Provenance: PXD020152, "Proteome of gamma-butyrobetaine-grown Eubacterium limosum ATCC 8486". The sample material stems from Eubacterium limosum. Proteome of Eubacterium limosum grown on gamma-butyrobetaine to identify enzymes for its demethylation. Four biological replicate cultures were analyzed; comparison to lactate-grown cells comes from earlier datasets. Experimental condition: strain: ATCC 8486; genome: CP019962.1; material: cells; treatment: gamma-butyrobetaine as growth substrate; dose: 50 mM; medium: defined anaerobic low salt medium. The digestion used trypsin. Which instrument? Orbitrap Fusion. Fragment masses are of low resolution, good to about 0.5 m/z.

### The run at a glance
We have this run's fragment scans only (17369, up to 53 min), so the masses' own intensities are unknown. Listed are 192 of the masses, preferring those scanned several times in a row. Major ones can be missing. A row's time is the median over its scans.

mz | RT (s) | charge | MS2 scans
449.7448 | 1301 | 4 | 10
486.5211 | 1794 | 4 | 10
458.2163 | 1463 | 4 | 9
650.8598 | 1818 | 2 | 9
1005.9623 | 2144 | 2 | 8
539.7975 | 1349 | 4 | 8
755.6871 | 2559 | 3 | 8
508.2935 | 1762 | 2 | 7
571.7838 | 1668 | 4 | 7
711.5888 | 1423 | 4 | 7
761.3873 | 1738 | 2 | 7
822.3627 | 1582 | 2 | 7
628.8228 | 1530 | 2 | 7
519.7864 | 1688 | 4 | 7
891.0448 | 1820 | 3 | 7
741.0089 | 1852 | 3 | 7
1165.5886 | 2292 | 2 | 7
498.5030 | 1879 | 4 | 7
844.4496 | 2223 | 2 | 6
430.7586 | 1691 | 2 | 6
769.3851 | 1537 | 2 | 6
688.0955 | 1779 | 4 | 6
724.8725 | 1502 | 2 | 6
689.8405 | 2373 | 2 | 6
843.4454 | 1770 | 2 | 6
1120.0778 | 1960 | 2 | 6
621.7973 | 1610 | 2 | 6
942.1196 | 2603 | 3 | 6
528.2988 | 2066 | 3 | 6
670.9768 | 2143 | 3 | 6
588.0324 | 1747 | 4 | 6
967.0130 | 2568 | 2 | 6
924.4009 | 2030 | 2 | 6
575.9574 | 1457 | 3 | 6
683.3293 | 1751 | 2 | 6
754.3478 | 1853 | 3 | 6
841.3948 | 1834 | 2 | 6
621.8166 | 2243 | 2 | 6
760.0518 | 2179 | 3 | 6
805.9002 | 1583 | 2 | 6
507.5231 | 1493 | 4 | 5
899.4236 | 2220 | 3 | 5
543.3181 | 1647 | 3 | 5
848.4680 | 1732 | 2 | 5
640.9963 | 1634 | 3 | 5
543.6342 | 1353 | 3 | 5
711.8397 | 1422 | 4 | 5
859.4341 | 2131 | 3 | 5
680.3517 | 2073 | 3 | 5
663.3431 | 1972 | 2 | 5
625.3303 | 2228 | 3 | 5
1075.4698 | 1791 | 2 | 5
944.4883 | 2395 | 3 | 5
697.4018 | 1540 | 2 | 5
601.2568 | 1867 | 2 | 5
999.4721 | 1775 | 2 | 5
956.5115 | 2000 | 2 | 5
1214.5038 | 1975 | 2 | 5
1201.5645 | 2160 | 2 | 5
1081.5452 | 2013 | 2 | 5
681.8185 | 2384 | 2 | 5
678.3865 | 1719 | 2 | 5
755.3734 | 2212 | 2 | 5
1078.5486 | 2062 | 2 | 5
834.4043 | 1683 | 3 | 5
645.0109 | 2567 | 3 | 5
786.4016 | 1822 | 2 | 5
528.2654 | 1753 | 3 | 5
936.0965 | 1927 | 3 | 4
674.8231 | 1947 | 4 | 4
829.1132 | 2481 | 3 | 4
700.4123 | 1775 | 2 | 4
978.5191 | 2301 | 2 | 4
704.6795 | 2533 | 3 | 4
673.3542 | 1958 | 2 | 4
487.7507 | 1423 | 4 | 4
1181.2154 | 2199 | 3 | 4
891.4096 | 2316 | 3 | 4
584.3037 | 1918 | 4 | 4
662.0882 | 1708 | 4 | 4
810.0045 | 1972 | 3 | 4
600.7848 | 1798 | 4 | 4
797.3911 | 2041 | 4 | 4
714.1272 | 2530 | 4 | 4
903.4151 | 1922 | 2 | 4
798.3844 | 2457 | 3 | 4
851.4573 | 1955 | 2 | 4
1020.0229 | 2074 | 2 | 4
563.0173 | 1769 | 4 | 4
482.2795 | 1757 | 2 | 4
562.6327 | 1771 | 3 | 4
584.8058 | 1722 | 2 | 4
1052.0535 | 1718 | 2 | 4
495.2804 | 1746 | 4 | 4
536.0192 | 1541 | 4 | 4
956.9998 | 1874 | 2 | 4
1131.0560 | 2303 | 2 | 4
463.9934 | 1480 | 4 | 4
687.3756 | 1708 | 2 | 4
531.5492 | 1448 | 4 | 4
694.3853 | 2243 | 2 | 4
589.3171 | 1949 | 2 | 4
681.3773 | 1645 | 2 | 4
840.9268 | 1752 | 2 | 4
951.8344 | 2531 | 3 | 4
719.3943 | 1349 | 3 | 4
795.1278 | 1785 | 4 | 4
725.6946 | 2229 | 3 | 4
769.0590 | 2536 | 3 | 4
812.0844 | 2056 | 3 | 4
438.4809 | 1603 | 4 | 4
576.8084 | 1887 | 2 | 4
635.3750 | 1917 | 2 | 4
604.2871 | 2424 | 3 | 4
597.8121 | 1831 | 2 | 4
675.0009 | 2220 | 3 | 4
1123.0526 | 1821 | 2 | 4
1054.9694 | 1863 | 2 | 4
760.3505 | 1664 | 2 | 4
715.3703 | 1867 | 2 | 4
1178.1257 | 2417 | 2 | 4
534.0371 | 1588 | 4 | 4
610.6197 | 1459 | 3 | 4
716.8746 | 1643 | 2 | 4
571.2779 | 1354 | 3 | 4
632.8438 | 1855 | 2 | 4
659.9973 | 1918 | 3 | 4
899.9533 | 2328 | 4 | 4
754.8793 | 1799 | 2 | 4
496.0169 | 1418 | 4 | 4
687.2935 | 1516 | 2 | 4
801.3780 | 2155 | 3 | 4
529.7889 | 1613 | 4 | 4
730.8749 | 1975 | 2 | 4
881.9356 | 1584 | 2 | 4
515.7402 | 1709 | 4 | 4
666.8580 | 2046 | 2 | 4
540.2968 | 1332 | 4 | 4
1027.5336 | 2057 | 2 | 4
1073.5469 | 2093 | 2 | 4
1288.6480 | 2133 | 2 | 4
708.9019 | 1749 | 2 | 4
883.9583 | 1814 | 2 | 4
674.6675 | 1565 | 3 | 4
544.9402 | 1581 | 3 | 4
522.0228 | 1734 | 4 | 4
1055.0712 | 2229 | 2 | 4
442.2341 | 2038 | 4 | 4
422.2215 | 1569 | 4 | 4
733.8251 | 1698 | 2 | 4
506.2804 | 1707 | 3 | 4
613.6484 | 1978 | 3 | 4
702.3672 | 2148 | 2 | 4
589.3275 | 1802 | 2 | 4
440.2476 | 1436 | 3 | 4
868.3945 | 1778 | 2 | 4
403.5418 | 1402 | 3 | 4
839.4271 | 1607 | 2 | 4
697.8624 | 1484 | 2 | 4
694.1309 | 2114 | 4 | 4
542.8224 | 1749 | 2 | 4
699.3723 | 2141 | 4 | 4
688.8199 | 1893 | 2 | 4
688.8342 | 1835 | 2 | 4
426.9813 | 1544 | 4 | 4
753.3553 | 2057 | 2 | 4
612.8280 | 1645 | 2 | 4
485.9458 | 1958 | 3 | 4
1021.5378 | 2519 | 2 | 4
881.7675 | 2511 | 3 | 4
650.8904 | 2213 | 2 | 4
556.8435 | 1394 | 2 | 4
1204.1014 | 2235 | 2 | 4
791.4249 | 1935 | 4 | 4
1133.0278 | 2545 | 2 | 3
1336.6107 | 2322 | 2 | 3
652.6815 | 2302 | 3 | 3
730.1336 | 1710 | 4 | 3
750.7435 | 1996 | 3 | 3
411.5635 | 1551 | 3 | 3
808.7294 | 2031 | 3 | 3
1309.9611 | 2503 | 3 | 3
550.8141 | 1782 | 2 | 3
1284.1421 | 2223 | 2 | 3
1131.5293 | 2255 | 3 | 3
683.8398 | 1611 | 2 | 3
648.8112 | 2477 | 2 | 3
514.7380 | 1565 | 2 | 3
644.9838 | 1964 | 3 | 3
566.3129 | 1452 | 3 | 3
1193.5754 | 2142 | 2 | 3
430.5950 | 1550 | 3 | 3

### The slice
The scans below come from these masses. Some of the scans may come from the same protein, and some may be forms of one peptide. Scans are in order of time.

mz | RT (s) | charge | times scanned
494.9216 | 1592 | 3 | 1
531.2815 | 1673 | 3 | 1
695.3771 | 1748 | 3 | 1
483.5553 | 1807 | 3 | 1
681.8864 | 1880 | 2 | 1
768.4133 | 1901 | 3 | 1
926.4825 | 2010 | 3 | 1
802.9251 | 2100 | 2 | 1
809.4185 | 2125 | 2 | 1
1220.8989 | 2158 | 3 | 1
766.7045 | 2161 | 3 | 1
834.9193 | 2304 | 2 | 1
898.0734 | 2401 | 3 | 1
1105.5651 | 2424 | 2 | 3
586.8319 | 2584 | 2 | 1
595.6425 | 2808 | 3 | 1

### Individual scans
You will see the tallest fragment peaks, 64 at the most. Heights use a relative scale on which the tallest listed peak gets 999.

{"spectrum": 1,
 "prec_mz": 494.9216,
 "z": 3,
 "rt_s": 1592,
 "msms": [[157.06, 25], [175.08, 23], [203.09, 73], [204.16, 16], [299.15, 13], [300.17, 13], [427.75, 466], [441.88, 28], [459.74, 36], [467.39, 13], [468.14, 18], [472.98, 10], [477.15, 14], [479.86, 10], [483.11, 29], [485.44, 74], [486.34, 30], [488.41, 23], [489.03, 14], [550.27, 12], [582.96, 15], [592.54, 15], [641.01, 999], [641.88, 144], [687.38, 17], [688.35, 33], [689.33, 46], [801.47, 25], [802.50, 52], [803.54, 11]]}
Labelled peaks: {"641.01": "y(11)++", "427.75": "y(11)+++", "203.09": "b(2)+", "689.33": "y(12)-H2O++", "175.08": "a(2)+", "687.38": "y(6)+"}
First choice: SDPYGIYSEVKPK [probable, 90%]
Source protein: 1,4-alpha-glucan branching enzyme GlgB (glgB, A0AAC9W246)

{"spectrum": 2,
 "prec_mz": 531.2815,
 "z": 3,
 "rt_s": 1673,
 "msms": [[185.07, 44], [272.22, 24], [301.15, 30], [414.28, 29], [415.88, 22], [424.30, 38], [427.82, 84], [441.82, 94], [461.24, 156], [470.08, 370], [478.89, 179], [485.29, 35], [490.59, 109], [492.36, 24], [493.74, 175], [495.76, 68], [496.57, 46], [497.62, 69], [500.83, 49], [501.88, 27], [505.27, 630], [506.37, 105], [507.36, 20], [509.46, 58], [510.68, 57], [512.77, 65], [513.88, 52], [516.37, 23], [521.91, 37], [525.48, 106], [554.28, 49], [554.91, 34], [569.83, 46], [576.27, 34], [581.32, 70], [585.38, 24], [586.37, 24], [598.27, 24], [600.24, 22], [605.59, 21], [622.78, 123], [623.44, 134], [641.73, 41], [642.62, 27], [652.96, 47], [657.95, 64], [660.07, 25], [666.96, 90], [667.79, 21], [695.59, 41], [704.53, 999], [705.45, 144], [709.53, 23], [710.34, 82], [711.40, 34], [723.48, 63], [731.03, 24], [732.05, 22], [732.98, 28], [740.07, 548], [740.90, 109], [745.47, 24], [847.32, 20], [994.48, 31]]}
Labelled peaks: {"704.53": "y(11)++", "740.07": "y(12)++", "470.08": "y(11)+++", "493.74": "y(12)+++", "622.78": "y(10)++", "525.48": "parent-H2O+++", "441.82": "b(7)++", "666.96": "b(11)++", "710.34": "y(6)+", "581.32": "y(5)+", "723.48": "b(12)++", "554.28": "y(9)++", "185.07": "b(2)+", "424.30": "y(7)++", "485.29": "b(4)+", "711.40": "y(6)+ iso1", "994.48": "y(8)+", "585.38": "b(10)++", "598.27": "b(5)+", "745.47": "b(6)+", "847.32": "y(7)+"}
First choice: IAYHLFHEGTYLK [secure, 99%]
Source protein: 1,4-alpha-glucan branching enzyme GlgB (glgB, A0AAC9W246)

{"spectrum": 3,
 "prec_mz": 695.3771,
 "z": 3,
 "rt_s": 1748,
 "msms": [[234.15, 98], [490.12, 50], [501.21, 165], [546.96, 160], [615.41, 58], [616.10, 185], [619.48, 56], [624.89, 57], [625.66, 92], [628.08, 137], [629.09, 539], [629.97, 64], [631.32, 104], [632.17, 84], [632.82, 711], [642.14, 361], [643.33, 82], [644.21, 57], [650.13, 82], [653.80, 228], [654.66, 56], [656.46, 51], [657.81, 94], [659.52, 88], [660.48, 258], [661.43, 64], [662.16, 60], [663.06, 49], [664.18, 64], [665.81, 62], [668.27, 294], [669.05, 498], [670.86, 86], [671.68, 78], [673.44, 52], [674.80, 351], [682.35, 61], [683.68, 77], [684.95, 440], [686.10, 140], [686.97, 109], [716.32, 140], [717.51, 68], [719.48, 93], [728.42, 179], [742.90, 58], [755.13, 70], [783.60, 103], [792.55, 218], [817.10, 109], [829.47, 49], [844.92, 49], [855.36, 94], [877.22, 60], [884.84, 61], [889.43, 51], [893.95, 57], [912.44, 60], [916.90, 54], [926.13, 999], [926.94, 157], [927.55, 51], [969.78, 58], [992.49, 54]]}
Labelled peaks: {"926.13": "b(18)++", "629.09": "y(6)+", "684.95": "b(13)++", "792.55": "b(15)++", "728.42": "b(14)++", "501.21": "y(5)+", "546.96": "b(11)++", "716.32": "y(7)+", "628.08": "b(12)++", "783.60": "b(15)-H2O++", "234.15": "y(2)+", "719.48": "b(14)-H2O++", "717.51": "y(7)+ iso1", "629.97": "y(6)+ iso1", "992.49": "y(9)+", "490.12": "b(10)++"}
First choice: HGTITQAAQALYISQPAVSK [probable, 90%]
Source protein: LysR family transcriptional regulator (B2M23_02170, A0AAC9QRI7)

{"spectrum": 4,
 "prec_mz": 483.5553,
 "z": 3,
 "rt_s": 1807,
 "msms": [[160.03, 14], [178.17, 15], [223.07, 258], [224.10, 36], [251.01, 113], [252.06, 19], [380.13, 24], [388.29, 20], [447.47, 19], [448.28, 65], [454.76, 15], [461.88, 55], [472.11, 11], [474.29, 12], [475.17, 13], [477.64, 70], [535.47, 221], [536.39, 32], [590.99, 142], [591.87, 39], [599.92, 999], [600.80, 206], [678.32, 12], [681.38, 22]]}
Labelled peaks: {"599.92": "y(10)++", "223.07": "a(2)+", "535.47": "y(9)++", "590.99": "y(10)-H2O++", "251.01": "b(2)+", "477.64": "parent-H2O+++", "380.13": "b(3)+", "681.38": "y(11)++"}
First choice: SYEFFGAHFTDK [probable, 90%]
Source protein: 1,4-alpha-glucan branching enzyme GlgB (glgB, A0AAC9W246)

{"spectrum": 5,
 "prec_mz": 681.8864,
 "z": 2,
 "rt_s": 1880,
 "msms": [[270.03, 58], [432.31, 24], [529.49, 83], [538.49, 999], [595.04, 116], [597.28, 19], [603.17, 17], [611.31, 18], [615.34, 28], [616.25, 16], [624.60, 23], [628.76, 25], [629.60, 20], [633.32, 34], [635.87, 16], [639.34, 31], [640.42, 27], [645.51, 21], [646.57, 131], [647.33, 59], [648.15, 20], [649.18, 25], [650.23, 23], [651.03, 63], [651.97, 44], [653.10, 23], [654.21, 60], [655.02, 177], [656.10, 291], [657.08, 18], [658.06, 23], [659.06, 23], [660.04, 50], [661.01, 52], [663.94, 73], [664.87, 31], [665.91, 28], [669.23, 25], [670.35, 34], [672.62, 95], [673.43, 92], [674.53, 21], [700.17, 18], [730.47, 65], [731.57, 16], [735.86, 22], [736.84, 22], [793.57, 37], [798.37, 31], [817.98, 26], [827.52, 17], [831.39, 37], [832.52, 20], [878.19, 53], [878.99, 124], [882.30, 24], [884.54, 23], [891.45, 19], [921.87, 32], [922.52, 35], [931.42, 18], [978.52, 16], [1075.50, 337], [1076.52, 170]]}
Labelled peaks: {"538.49": "y(11)++", "1075.50": "y(11)+", "1076.52": "y(11)+ iso1", "595.04": "y(12)++", "672.62": "parent-H2O++", "529.49": "y(11)-H2O++", "730.47": "y(8)+", "270.03": "b(3)-H2O+", "831.39": "y(9)+", "633.32": "b(6)+", "615.34": "b(6)-H2O+", "432.31": "y(4)+", "832.52": "y(9)+ iso1", "931.42": "b(10)+", "731.57": "y(8)+ iso1"}
First choice: SSIPFTGGAITIAK [secure, 99%]
Source protein: ATP-binding protein (B2M23_09615, A0AAC9QUC8)

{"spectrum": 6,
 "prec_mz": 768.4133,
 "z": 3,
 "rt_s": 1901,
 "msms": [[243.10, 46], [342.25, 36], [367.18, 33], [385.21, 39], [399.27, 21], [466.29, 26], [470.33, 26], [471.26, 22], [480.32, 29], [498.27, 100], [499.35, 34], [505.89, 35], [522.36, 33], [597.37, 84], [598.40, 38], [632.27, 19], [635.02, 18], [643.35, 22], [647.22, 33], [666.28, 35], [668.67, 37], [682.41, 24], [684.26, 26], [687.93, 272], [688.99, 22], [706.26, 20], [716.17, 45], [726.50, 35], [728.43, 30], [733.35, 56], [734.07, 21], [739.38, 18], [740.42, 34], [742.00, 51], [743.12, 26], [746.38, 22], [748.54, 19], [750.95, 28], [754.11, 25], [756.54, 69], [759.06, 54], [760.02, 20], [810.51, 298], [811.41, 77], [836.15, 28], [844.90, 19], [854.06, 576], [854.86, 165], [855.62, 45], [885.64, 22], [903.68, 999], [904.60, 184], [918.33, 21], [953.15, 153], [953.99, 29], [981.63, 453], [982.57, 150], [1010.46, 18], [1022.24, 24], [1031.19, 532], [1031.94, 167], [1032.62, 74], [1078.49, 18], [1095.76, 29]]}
Labelled peaks: {"903.68": "y(17)++", "854.06": "y(16)++", "1031.19": "y(20)++", "981.63": "y(19)++", "810.51": "y(15)++", "687.93": "y(20)+++", "953.15": "y(18)++", "498.27": "b(5)+", "597.37": "b(6)+", "243.10": "b(2)+", "385.21": "y(3)+", "598.40": "b(6)+ iso1", "342.25": "b(3)+", "499.35": "b(5)+ iso1", "522.36": "y(4)+", "367.18": "y(3)-H2O+", "1095.76": "y(21)++", "480.32": "b(5)-H2O+", "684.26": "b(7)+", "746.38": "y(6)-H2O+", "399.27": "b(4)+"}
First choice: IEVGVVSSPVAASDDIEIHPIR [secure, 99%]
Source protein: LysR family transcriptional regulator (B2M23_02170, A0AAC9QRI7)

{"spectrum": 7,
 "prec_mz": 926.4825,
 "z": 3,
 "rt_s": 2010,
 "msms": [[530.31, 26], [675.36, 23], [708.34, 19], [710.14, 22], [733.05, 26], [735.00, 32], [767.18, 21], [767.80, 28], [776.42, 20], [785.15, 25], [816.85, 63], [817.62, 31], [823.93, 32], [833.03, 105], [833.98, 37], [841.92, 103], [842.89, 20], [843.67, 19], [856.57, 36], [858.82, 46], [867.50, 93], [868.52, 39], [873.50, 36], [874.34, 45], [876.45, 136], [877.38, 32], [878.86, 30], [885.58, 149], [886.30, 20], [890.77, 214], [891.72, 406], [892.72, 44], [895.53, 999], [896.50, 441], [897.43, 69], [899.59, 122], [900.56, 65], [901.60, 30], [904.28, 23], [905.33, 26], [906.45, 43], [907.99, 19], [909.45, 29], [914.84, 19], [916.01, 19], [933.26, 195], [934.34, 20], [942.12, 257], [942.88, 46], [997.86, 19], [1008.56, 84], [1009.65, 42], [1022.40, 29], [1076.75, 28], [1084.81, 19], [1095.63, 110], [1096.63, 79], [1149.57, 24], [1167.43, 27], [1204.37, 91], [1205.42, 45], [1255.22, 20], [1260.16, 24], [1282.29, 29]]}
Labelled peaks: {"895.53": "y(9)+", "896.50": "y(9)+ iso1", "942.12": "b(17)++", "885.58": "b(16)++", "876.45": "b(16)-H2O++ or b(8)-H2O+", "1095.63": "y(11)+", "833.03": "b(15)-H2O++", "841.92": "b(15)++", "1008.56": "y(10)+", "1096.63": "y(11)+ iso1", "1009.65": "y(10)+ iso1", "735.00": "b(13)++", "1022.40": "b(9)+"}
First choice: AQDAPC[Carbamidomethyl]HNQPYSVTLSIPPSAAIVLK [probable, 90%]
Source protein: 1,4-alpha-glucan branching enzyme GlgB (glgB, A0AAC9W246)

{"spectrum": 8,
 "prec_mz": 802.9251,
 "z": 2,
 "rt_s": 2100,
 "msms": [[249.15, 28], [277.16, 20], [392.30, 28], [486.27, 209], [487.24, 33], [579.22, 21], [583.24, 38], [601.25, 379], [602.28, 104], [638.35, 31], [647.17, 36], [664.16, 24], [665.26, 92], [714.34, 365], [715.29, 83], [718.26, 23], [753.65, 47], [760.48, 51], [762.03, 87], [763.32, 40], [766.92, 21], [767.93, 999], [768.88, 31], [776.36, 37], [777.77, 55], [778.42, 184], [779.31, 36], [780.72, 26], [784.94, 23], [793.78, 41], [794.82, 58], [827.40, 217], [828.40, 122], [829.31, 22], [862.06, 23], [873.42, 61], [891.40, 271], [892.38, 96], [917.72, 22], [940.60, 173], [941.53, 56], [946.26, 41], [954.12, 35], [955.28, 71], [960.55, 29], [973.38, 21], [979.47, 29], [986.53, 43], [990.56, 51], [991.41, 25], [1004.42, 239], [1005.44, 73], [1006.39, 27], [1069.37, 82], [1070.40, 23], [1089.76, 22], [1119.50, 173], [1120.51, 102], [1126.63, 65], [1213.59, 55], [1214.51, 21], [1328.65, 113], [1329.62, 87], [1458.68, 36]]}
Labelled peaks: {"601.25": "y(5)+", "714.34": "y(6)+", "891.40": "b(8)+", "1004.42": "b(9)+", "827.40": "y(7)+", "486.27": "y(4)+", "778.42": "b(7)+", "1119.50": "b(10)+", "940.60": "y(8)+", "828.40": "y(7)+ iso1", "1328.65": "y(12)+", "602.28": "y(5)+ iso1", "1120.51": "b(10)+ iso1", "892.38": "b(8)+ iso1", "665.26": "b(6)+", "715.29": "y(6)+ iso1", "1069.37": "y(9)+", "1005.44": "b(9)+ iso1", "1126.63": "y(10)+", "873.42": "b(8)-H2O+", "941.53": "y(8)+ iso1", "1213.59": "y(11)+", "986.53": "b(9)-H2O+", "583.24": "y(5)-H2O+", "1458.68": "b(13)+", "779.31": "b(7)+ iso1", "647.17": "b(6)-H2O+", "487.24": "y(4)+ iso1", "249.15": "a(2)+", "1070.40": "y(9)+ iso1", "1214.51": "y(11)+ iso1", "277.16": "b(2)+"}
First choice: YLDSGELIIDPLEK [secure, 99%]
Source protein: dCTP deaminase, dUMP-forming (dcd, A0AAC9W4D4)

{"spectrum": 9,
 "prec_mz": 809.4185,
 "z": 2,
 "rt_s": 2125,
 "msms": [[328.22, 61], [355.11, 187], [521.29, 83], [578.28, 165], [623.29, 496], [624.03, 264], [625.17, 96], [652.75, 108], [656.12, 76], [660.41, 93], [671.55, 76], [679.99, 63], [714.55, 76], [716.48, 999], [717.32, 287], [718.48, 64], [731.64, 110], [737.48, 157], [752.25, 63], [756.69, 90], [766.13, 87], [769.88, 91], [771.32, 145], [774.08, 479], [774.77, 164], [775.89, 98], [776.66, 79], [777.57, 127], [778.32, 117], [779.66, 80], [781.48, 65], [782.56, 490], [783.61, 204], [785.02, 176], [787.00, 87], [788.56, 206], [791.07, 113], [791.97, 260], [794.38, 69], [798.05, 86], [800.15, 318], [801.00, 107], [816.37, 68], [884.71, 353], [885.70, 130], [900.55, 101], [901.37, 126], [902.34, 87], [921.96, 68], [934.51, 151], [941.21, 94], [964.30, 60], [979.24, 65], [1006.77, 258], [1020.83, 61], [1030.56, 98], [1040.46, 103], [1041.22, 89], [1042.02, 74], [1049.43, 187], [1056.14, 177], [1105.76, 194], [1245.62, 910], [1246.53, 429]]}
Labelled peaks: {"716.48": "y(13)++", "1245.62": "y(12)+", "623.29": "y(12)++", "1246.53": "y(12)+ iso1", "800.15": "parent-H2O++", "1049.43": "y(10)+", "355.11": "b(3)-H2O+", "578.28": "y(5)+", "934.51": "y(9)+", "1040.46": "b(10)+", "521.29": "y(4)+", "656.12": "a(6)+"}
First choice: VSWPVDEGGLGFNLK [probable, 90%]
Source protein: 1,4-alpha-glucan branching enzyme GlgB (glgB, A0AAC9W246)

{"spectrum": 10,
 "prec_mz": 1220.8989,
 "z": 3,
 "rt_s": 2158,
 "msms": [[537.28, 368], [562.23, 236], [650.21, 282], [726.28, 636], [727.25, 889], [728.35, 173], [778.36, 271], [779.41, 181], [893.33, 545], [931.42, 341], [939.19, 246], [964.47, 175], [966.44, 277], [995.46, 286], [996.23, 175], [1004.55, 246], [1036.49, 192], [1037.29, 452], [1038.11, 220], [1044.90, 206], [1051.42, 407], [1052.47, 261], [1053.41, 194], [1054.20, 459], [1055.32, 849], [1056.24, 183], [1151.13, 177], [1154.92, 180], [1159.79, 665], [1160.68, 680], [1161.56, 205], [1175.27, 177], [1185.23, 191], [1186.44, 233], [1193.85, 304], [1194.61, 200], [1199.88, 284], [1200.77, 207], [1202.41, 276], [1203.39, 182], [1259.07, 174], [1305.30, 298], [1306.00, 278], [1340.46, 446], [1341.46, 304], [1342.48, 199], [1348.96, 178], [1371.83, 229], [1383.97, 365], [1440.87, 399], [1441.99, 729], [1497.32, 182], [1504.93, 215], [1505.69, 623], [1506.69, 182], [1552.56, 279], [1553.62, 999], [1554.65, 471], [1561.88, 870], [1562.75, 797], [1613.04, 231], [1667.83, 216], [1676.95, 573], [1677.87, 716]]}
Labelled peaks: {"1553.62": "y(14)+", "1561.88": "b(29)++", "1159.79": "b(21)++", "1676.95": "b(31)++", "893.33": "y(8)+", "1554.65": "y(14)+ iso1", "1340.46": "y(12)+", "1051.42": "y(10)+", "1440.87": "b(26)++", "537.28": "y(4)+", "1383.97": "b(25)++", "1341.46": "y(12)+ iso1", "995.46": "b(18)-NH3++ or b(18)-H2O++", "650.21": "y(5)+", "778.36": "y(7)+", "1052.47": "y(10)+ iso1", "1371.83": "y(25)++", "1667.83": "b(31)-H2O++", "1151.13": "b(21)-H2O++", "964.47": "y(9)+"}
First choice: IFEVIDAEPEKDDGYATLVNVC[Carbamidomethyl]ESADGALTEC[Carbamidomethyl]K as its M+2 isotope [uncertain, 55%]; or IFEVIDAEPEKDDGYATLVN[Deamidated]VC[Carbamidomethyl]ESADGALTEC[Carbamidomethyl]K as its M+1 isotope [outside chance, 35%]
Either deamidation, or the instrument picked a heavier isotope.
Source protein: Multidrug ABC transporter ATP-binding protein (B2M23_02360, A0AAC9QRK6)

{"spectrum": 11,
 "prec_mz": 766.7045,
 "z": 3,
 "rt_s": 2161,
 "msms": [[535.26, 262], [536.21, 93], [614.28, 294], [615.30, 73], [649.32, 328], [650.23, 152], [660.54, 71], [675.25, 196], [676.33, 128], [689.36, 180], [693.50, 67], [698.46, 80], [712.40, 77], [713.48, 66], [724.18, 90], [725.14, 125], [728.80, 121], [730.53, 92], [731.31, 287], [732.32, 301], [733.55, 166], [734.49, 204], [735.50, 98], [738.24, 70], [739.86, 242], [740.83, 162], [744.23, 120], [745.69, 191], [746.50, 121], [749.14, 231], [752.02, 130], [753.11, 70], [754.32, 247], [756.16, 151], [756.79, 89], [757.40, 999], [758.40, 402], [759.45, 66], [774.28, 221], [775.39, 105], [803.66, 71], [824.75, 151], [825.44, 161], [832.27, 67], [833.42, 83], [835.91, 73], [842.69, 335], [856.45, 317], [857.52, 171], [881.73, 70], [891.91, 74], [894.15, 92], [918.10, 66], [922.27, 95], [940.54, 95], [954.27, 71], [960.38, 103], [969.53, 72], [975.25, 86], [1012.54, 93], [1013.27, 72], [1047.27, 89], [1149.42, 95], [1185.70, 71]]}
Labelled peaks: {"842.69": "y(15)++", "649.32": "y(6)+", "614.28": "b(5)+", "535.26": "y(5)+", "650.23": "y(6)+ iso1", "960.38": "b(8)+", "536.21": "y(5)+ iso1", "833.42": "y(8)+", "891.91": "y(16)++", "615.30": "b(5)+ iso1", "832.27": "b(7)+"}
First choice: IC[Carbamidomethyl]QLVFAQMDEEALNPYAGK as its M+1 isotope [probable, 90%]
Source protein: dCTP deaminase, dUMP-forming (dcd, A0AAC9W4D4)

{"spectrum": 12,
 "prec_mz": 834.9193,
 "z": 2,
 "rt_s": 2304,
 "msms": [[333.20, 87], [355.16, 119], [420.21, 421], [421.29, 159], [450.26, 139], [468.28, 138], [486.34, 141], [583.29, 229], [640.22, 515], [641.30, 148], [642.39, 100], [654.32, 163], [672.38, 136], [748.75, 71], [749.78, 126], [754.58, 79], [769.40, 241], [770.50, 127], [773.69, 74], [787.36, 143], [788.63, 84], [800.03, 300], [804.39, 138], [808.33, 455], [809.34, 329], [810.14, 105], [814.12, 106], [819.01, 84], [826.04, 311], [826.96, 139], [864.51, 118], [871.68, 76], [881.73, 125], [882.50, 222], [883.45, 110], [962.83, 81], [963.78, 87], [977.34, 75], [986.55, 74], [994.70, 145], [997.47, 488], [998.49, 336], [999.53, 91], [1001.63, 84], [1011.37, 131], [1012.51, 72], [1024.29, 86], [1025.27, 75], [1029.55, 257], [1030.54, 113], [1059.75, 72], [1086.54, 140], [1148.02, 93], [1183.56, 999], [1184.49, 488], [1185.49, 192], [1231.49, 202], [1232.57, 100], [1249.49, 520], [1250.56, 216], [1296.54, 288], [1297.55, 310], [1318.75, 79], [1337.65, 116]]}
Labelled peaks: {"1183.56": "y(9)+", "1249.49": "b(11)+", "640.22": "y(5)+", "997.47": "y(8)+", "1184.49": "y(9)+ iso1", "420.21": "y(3)+", "998.49": "y(8)+ iso1", "826.04": "parent-H2O++", "1296.54": "y(10)+", "1029.55": "b(9)+", "769.40": "y(6)+", "583.29": "y(4)+", "882.50": "y(7)+ or b(8)-H2O+", "1250.56": "b(11)+ iso1", "654.32": "b(6)-H2O+", "421.29": "y(3)+ iso1", "641.30": "y(5)+ iso1", "787.36": "b(7)+", "486.34": "b(5)+", "1086.54": "b(10)+", "468.28": "b(5)-H2O+", "672.38": "b(6)+", "770.50": "y(6)+ iso1", "355.16": "b(4)-H2O+", "1030.54": "b(9)+ iso1", "333.20": "y(2)+", "1318.75": "b(12)-H2O+", "748.75": "y(12)++"}
First choice: TASILWDLEGYSWK [secure, 99%]
Source protein: 1,4-alpha-glucan branching enzyme GlgB (glgB, A0AAC9W246)

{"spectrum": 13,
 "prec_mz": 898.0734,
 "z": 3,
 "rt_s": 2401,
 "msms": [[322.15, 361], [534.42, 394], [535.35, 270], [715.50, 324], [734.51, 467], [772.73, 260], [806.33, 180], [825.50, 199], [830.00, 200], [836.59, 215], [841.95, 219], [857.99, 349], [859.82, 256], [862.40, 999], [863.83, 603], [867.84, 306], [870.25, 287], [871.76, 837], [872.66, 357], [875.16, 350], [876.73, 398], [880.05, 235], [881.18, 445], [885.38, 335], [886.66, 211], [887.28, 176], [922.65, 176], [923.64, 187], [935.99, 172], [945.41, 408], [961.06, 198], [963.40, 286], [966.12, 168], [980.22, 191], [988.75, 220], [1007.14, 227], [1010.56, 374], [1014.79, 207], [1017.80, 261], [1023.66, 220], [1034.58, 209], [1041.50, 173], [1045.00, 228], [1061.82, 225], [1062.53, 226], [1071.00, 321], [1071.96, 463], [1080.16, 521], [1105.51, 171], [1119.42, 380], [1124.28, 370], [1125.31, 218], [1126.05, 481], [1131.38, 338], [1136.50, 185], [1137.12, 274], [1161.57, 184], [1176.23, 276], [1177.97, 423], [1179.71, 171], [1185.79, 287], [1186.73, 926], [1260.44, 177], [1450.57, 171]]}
Labelled peaks: {"862.40": "y(7)+", "1080.16": "b(19)++", "734.51": "y(6)+", "534.42": "y(4)+", "322.15": "y(2)+", "875.16": "y(15)++", "715.50": "b(12)++", "1071.00": "b(19)-H2O++", "772.73": "b(13)++", "859.82": "y(22)+++", "1023.66": "b(18)++", "1034.58": "y(9)+", "830.00": "b(14)++", "980.22": "b(17)++", "1136.50": "b(20)++", "887.28": "b(15)++", "1041.50": "y(18)++"}
First choice: DHGWDGFEWIDADNN[Deamidated]GQSILVFR [probable, 95%]
Source protein: 1,4-alpha-glucan branching enzyme GlgB (glgB, A0AAC9W246)

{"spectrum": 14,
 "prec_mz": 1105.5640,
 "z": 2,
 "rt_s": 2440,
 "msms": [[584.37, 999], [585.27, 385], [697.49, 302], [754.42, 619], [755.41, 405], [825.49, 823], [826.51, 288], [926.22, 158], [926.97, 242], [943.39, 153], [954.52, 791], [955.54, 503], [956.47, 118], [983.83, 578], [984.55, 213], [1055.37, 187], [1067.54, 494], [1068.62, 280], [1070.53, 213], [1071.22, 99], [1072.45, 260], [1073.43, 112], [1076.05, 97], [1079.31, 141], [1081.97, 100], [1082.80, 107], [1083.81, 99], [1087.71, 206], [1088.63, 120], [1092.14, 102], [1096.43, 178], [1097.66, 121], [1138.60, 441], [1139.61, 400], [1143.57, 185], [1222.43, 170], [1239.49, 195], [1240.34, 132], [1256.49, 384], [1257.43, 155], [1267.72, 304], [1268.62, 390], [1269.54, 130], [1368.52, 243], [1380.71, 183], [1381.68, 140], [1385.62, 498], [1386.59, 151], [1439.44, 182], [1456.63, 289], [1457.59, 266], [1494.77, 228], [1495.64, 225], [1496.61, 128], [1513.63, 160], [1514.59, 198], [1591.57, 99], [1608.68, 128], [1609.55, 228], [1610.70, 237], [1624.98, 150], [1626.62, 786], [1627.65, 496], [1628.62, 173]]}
Labelled peaks: no assignments
First choice: not identified

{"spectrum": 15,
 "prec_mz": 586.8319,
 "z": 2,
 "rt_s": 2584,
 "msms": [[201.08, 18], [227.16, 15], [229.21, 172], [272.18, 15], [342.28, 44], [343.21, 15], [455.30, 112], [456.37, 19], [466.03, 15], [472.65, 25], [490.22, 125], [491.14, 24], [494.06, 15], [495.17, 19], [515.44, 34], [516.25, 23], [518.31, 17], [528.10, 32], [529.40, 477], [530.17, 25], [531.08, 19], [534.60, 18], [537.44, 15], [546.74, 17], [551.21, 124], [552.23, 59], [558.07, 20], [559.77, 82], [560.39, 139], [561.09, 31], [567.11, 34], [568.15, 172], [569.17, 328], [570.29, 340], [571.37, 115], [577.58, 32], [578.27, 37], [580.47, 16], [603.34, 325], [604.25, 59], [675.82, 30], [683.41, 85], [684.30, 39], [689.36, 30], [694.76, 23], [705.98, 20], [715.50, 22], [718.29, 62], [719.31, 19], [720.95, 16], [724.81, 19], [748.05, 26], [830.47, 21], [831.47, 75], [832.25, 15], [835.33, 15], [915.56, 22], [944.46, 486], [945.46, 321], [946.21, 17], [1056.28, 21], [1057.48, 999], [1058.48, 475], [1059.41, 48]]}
Labelled peaks: {"1057.48": "b(10)+", "944.46": "b(9)+", "1058.48": "b(10)+ iso1", "570.29": "y(5)+", "603.34": "b(6)+", "945.46": "b(9)+ iso1", "229.21": "y(2)+", "490.22": "b(5)+", "571.37": "y(5)+ iso1", "455.30": "y(4)+", "683.41": "y(6)+", "831.47": "b(8)+", "718.29": "b(7)+", "604.25": "b(6)+ iso1", "342.28": "y(3)+", "684.30": "y(6)+ iso1", "491.14": "b(5)+ iso1", "830.47": "y(7)+", "719.31": "b(7)+ iso1", "456.37": "y(4)+ iso1"}
First choice: AAEAFLDIILP [secure, 99%]
Source protein: LysR family transcriptional regulator (B2M23_02170, A0AAC9QRI7)

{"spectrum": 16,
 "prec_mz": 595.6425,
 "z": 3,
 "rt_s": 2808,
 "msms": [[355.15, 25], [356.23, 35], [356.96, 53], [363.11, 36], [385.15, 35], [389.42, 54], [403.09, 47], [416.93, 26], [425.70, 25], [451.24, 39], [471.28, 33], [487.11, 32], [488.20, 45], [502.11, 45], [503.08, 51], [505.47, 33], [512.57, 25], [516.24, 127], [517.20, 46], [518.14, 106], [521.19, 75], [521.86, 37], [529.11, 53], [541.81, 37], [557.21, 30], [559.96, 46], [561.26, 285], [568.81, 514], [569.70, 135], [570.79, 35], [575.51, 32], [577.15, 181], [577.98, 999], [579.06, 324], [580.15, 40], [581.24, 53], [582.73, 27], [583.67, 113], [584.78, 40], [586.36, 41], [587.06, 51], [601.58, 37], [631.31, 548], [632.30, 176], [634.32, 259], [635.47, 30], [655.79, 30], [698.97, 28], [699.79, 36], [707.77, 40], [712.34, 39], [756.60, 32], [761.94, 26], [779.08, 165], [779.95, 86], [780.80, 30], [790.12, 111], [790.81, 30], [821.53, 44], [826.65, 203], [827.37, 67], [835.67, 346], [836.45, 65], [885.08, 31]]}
Labelled peaks: {"577.98": "b(11)++", "631.31": "y(5)+", "568.81": "b(11)-H2O++", "835.67": "b(15)++", "634.32": "b(12)++", "826.65": "b(15)-H2O++", "632.30": "y(5)+ iso1", "779.08": "b(14)++", "518.14": "y(4)+", "712.34": "b(7)+", "471.28": "b(5)+"}
First choice: ENVAGQILDTILEC[Carbamidomethyl]LP [probable, 90%]
Source protein: Coenzyme A biosynthesis bifunctional protein CoaBC (coaBC, A0AAC9QX68)

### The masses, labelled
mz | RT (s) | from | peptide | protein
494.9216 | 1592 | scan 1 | SDPYGIYSEVKPK | glgB
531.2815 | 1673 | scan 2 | IAYHLFHEGTYLK | glgB
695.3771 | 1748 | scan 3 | HGTITQAAQALYISQPAVSK | LysR family transcriptional regulator (A0AAC9QRI7)
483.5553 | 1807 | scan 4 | SYEFFGAHFTDK | glgB
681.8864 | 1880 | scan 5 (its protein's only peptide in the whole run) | SSIPFTGGAITIAK | ATP-binding protein (A0AAC9QUC8) (rests on one peptide)
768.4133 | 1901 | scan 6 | IEVGVVSSPVAASDDIEIHPIR | LysR family transcriptional regulator (A0AAC9QRI7)
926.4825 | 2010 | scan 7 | AQDAPC[Carbamidomethyl]HNQPYSVTLSIPPSAAIVLK | glgB
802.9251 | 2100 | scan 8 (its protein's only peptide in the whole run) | YLDSGELIIDPLEK | dcd (rests on one peptide)
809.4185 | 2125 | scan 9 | VSWPVDEGGLGFNLK | glgB
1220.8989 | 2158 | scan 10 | IFEVIDAEPEKDDGYATLVNVC[Carbamidomethyl]ESADGALTEC[Carbamidomethyl]K as its M+2 isotope (uncertain) | Multidrug ABC transporter ATP-binding protein (A0AAC9QRK6)
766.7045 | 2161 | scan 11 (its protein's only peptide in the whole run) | IC[Carbamidomethyl]QLVFAQMDEEALNPYAGK as its M+1 isotope | dcd (rests on one peptide)
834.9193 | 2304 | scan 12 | TASILWDLEGYSWK | glgB
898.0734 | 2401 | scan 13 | DHGWDGFEWIDADNN[Deamidated]GQSILVFR | glgB
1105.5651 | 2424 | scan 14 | unknown | -
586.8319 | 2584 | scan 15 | AAEAFLDIILP | LysR family transcriptional regulator (A0AAC9QRI7)
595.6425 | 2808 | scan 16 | ENVAGQILDTILEC[Carbamidomethyl]LP | coaBC

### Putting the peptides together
- Scans 1, 2, 4, 7, 9, 12 and 13: 7 peptides of 1,4-alpha-glucan branching enzyme GlgB (glgB, A0AAC9W246). These scans cover residues 5-29, 97-123, 357-371, 509-531 and 589-614 of its 671 residues.
- Scans 3, 6 and 15: 3 peptides of LysR family transcriptional regulator (B2M23_02170, A0AAC9QRI7). These scans cover residues 17-36, 143-164 and 284-294 of its 294 residues.
- Scans 8 and 11: 2 peptides of dCTP deaminase, dUMP-forming (dcd, A0AAC9W4D4). These scans cover residues 11-24 and 140-159 of its 180 residues.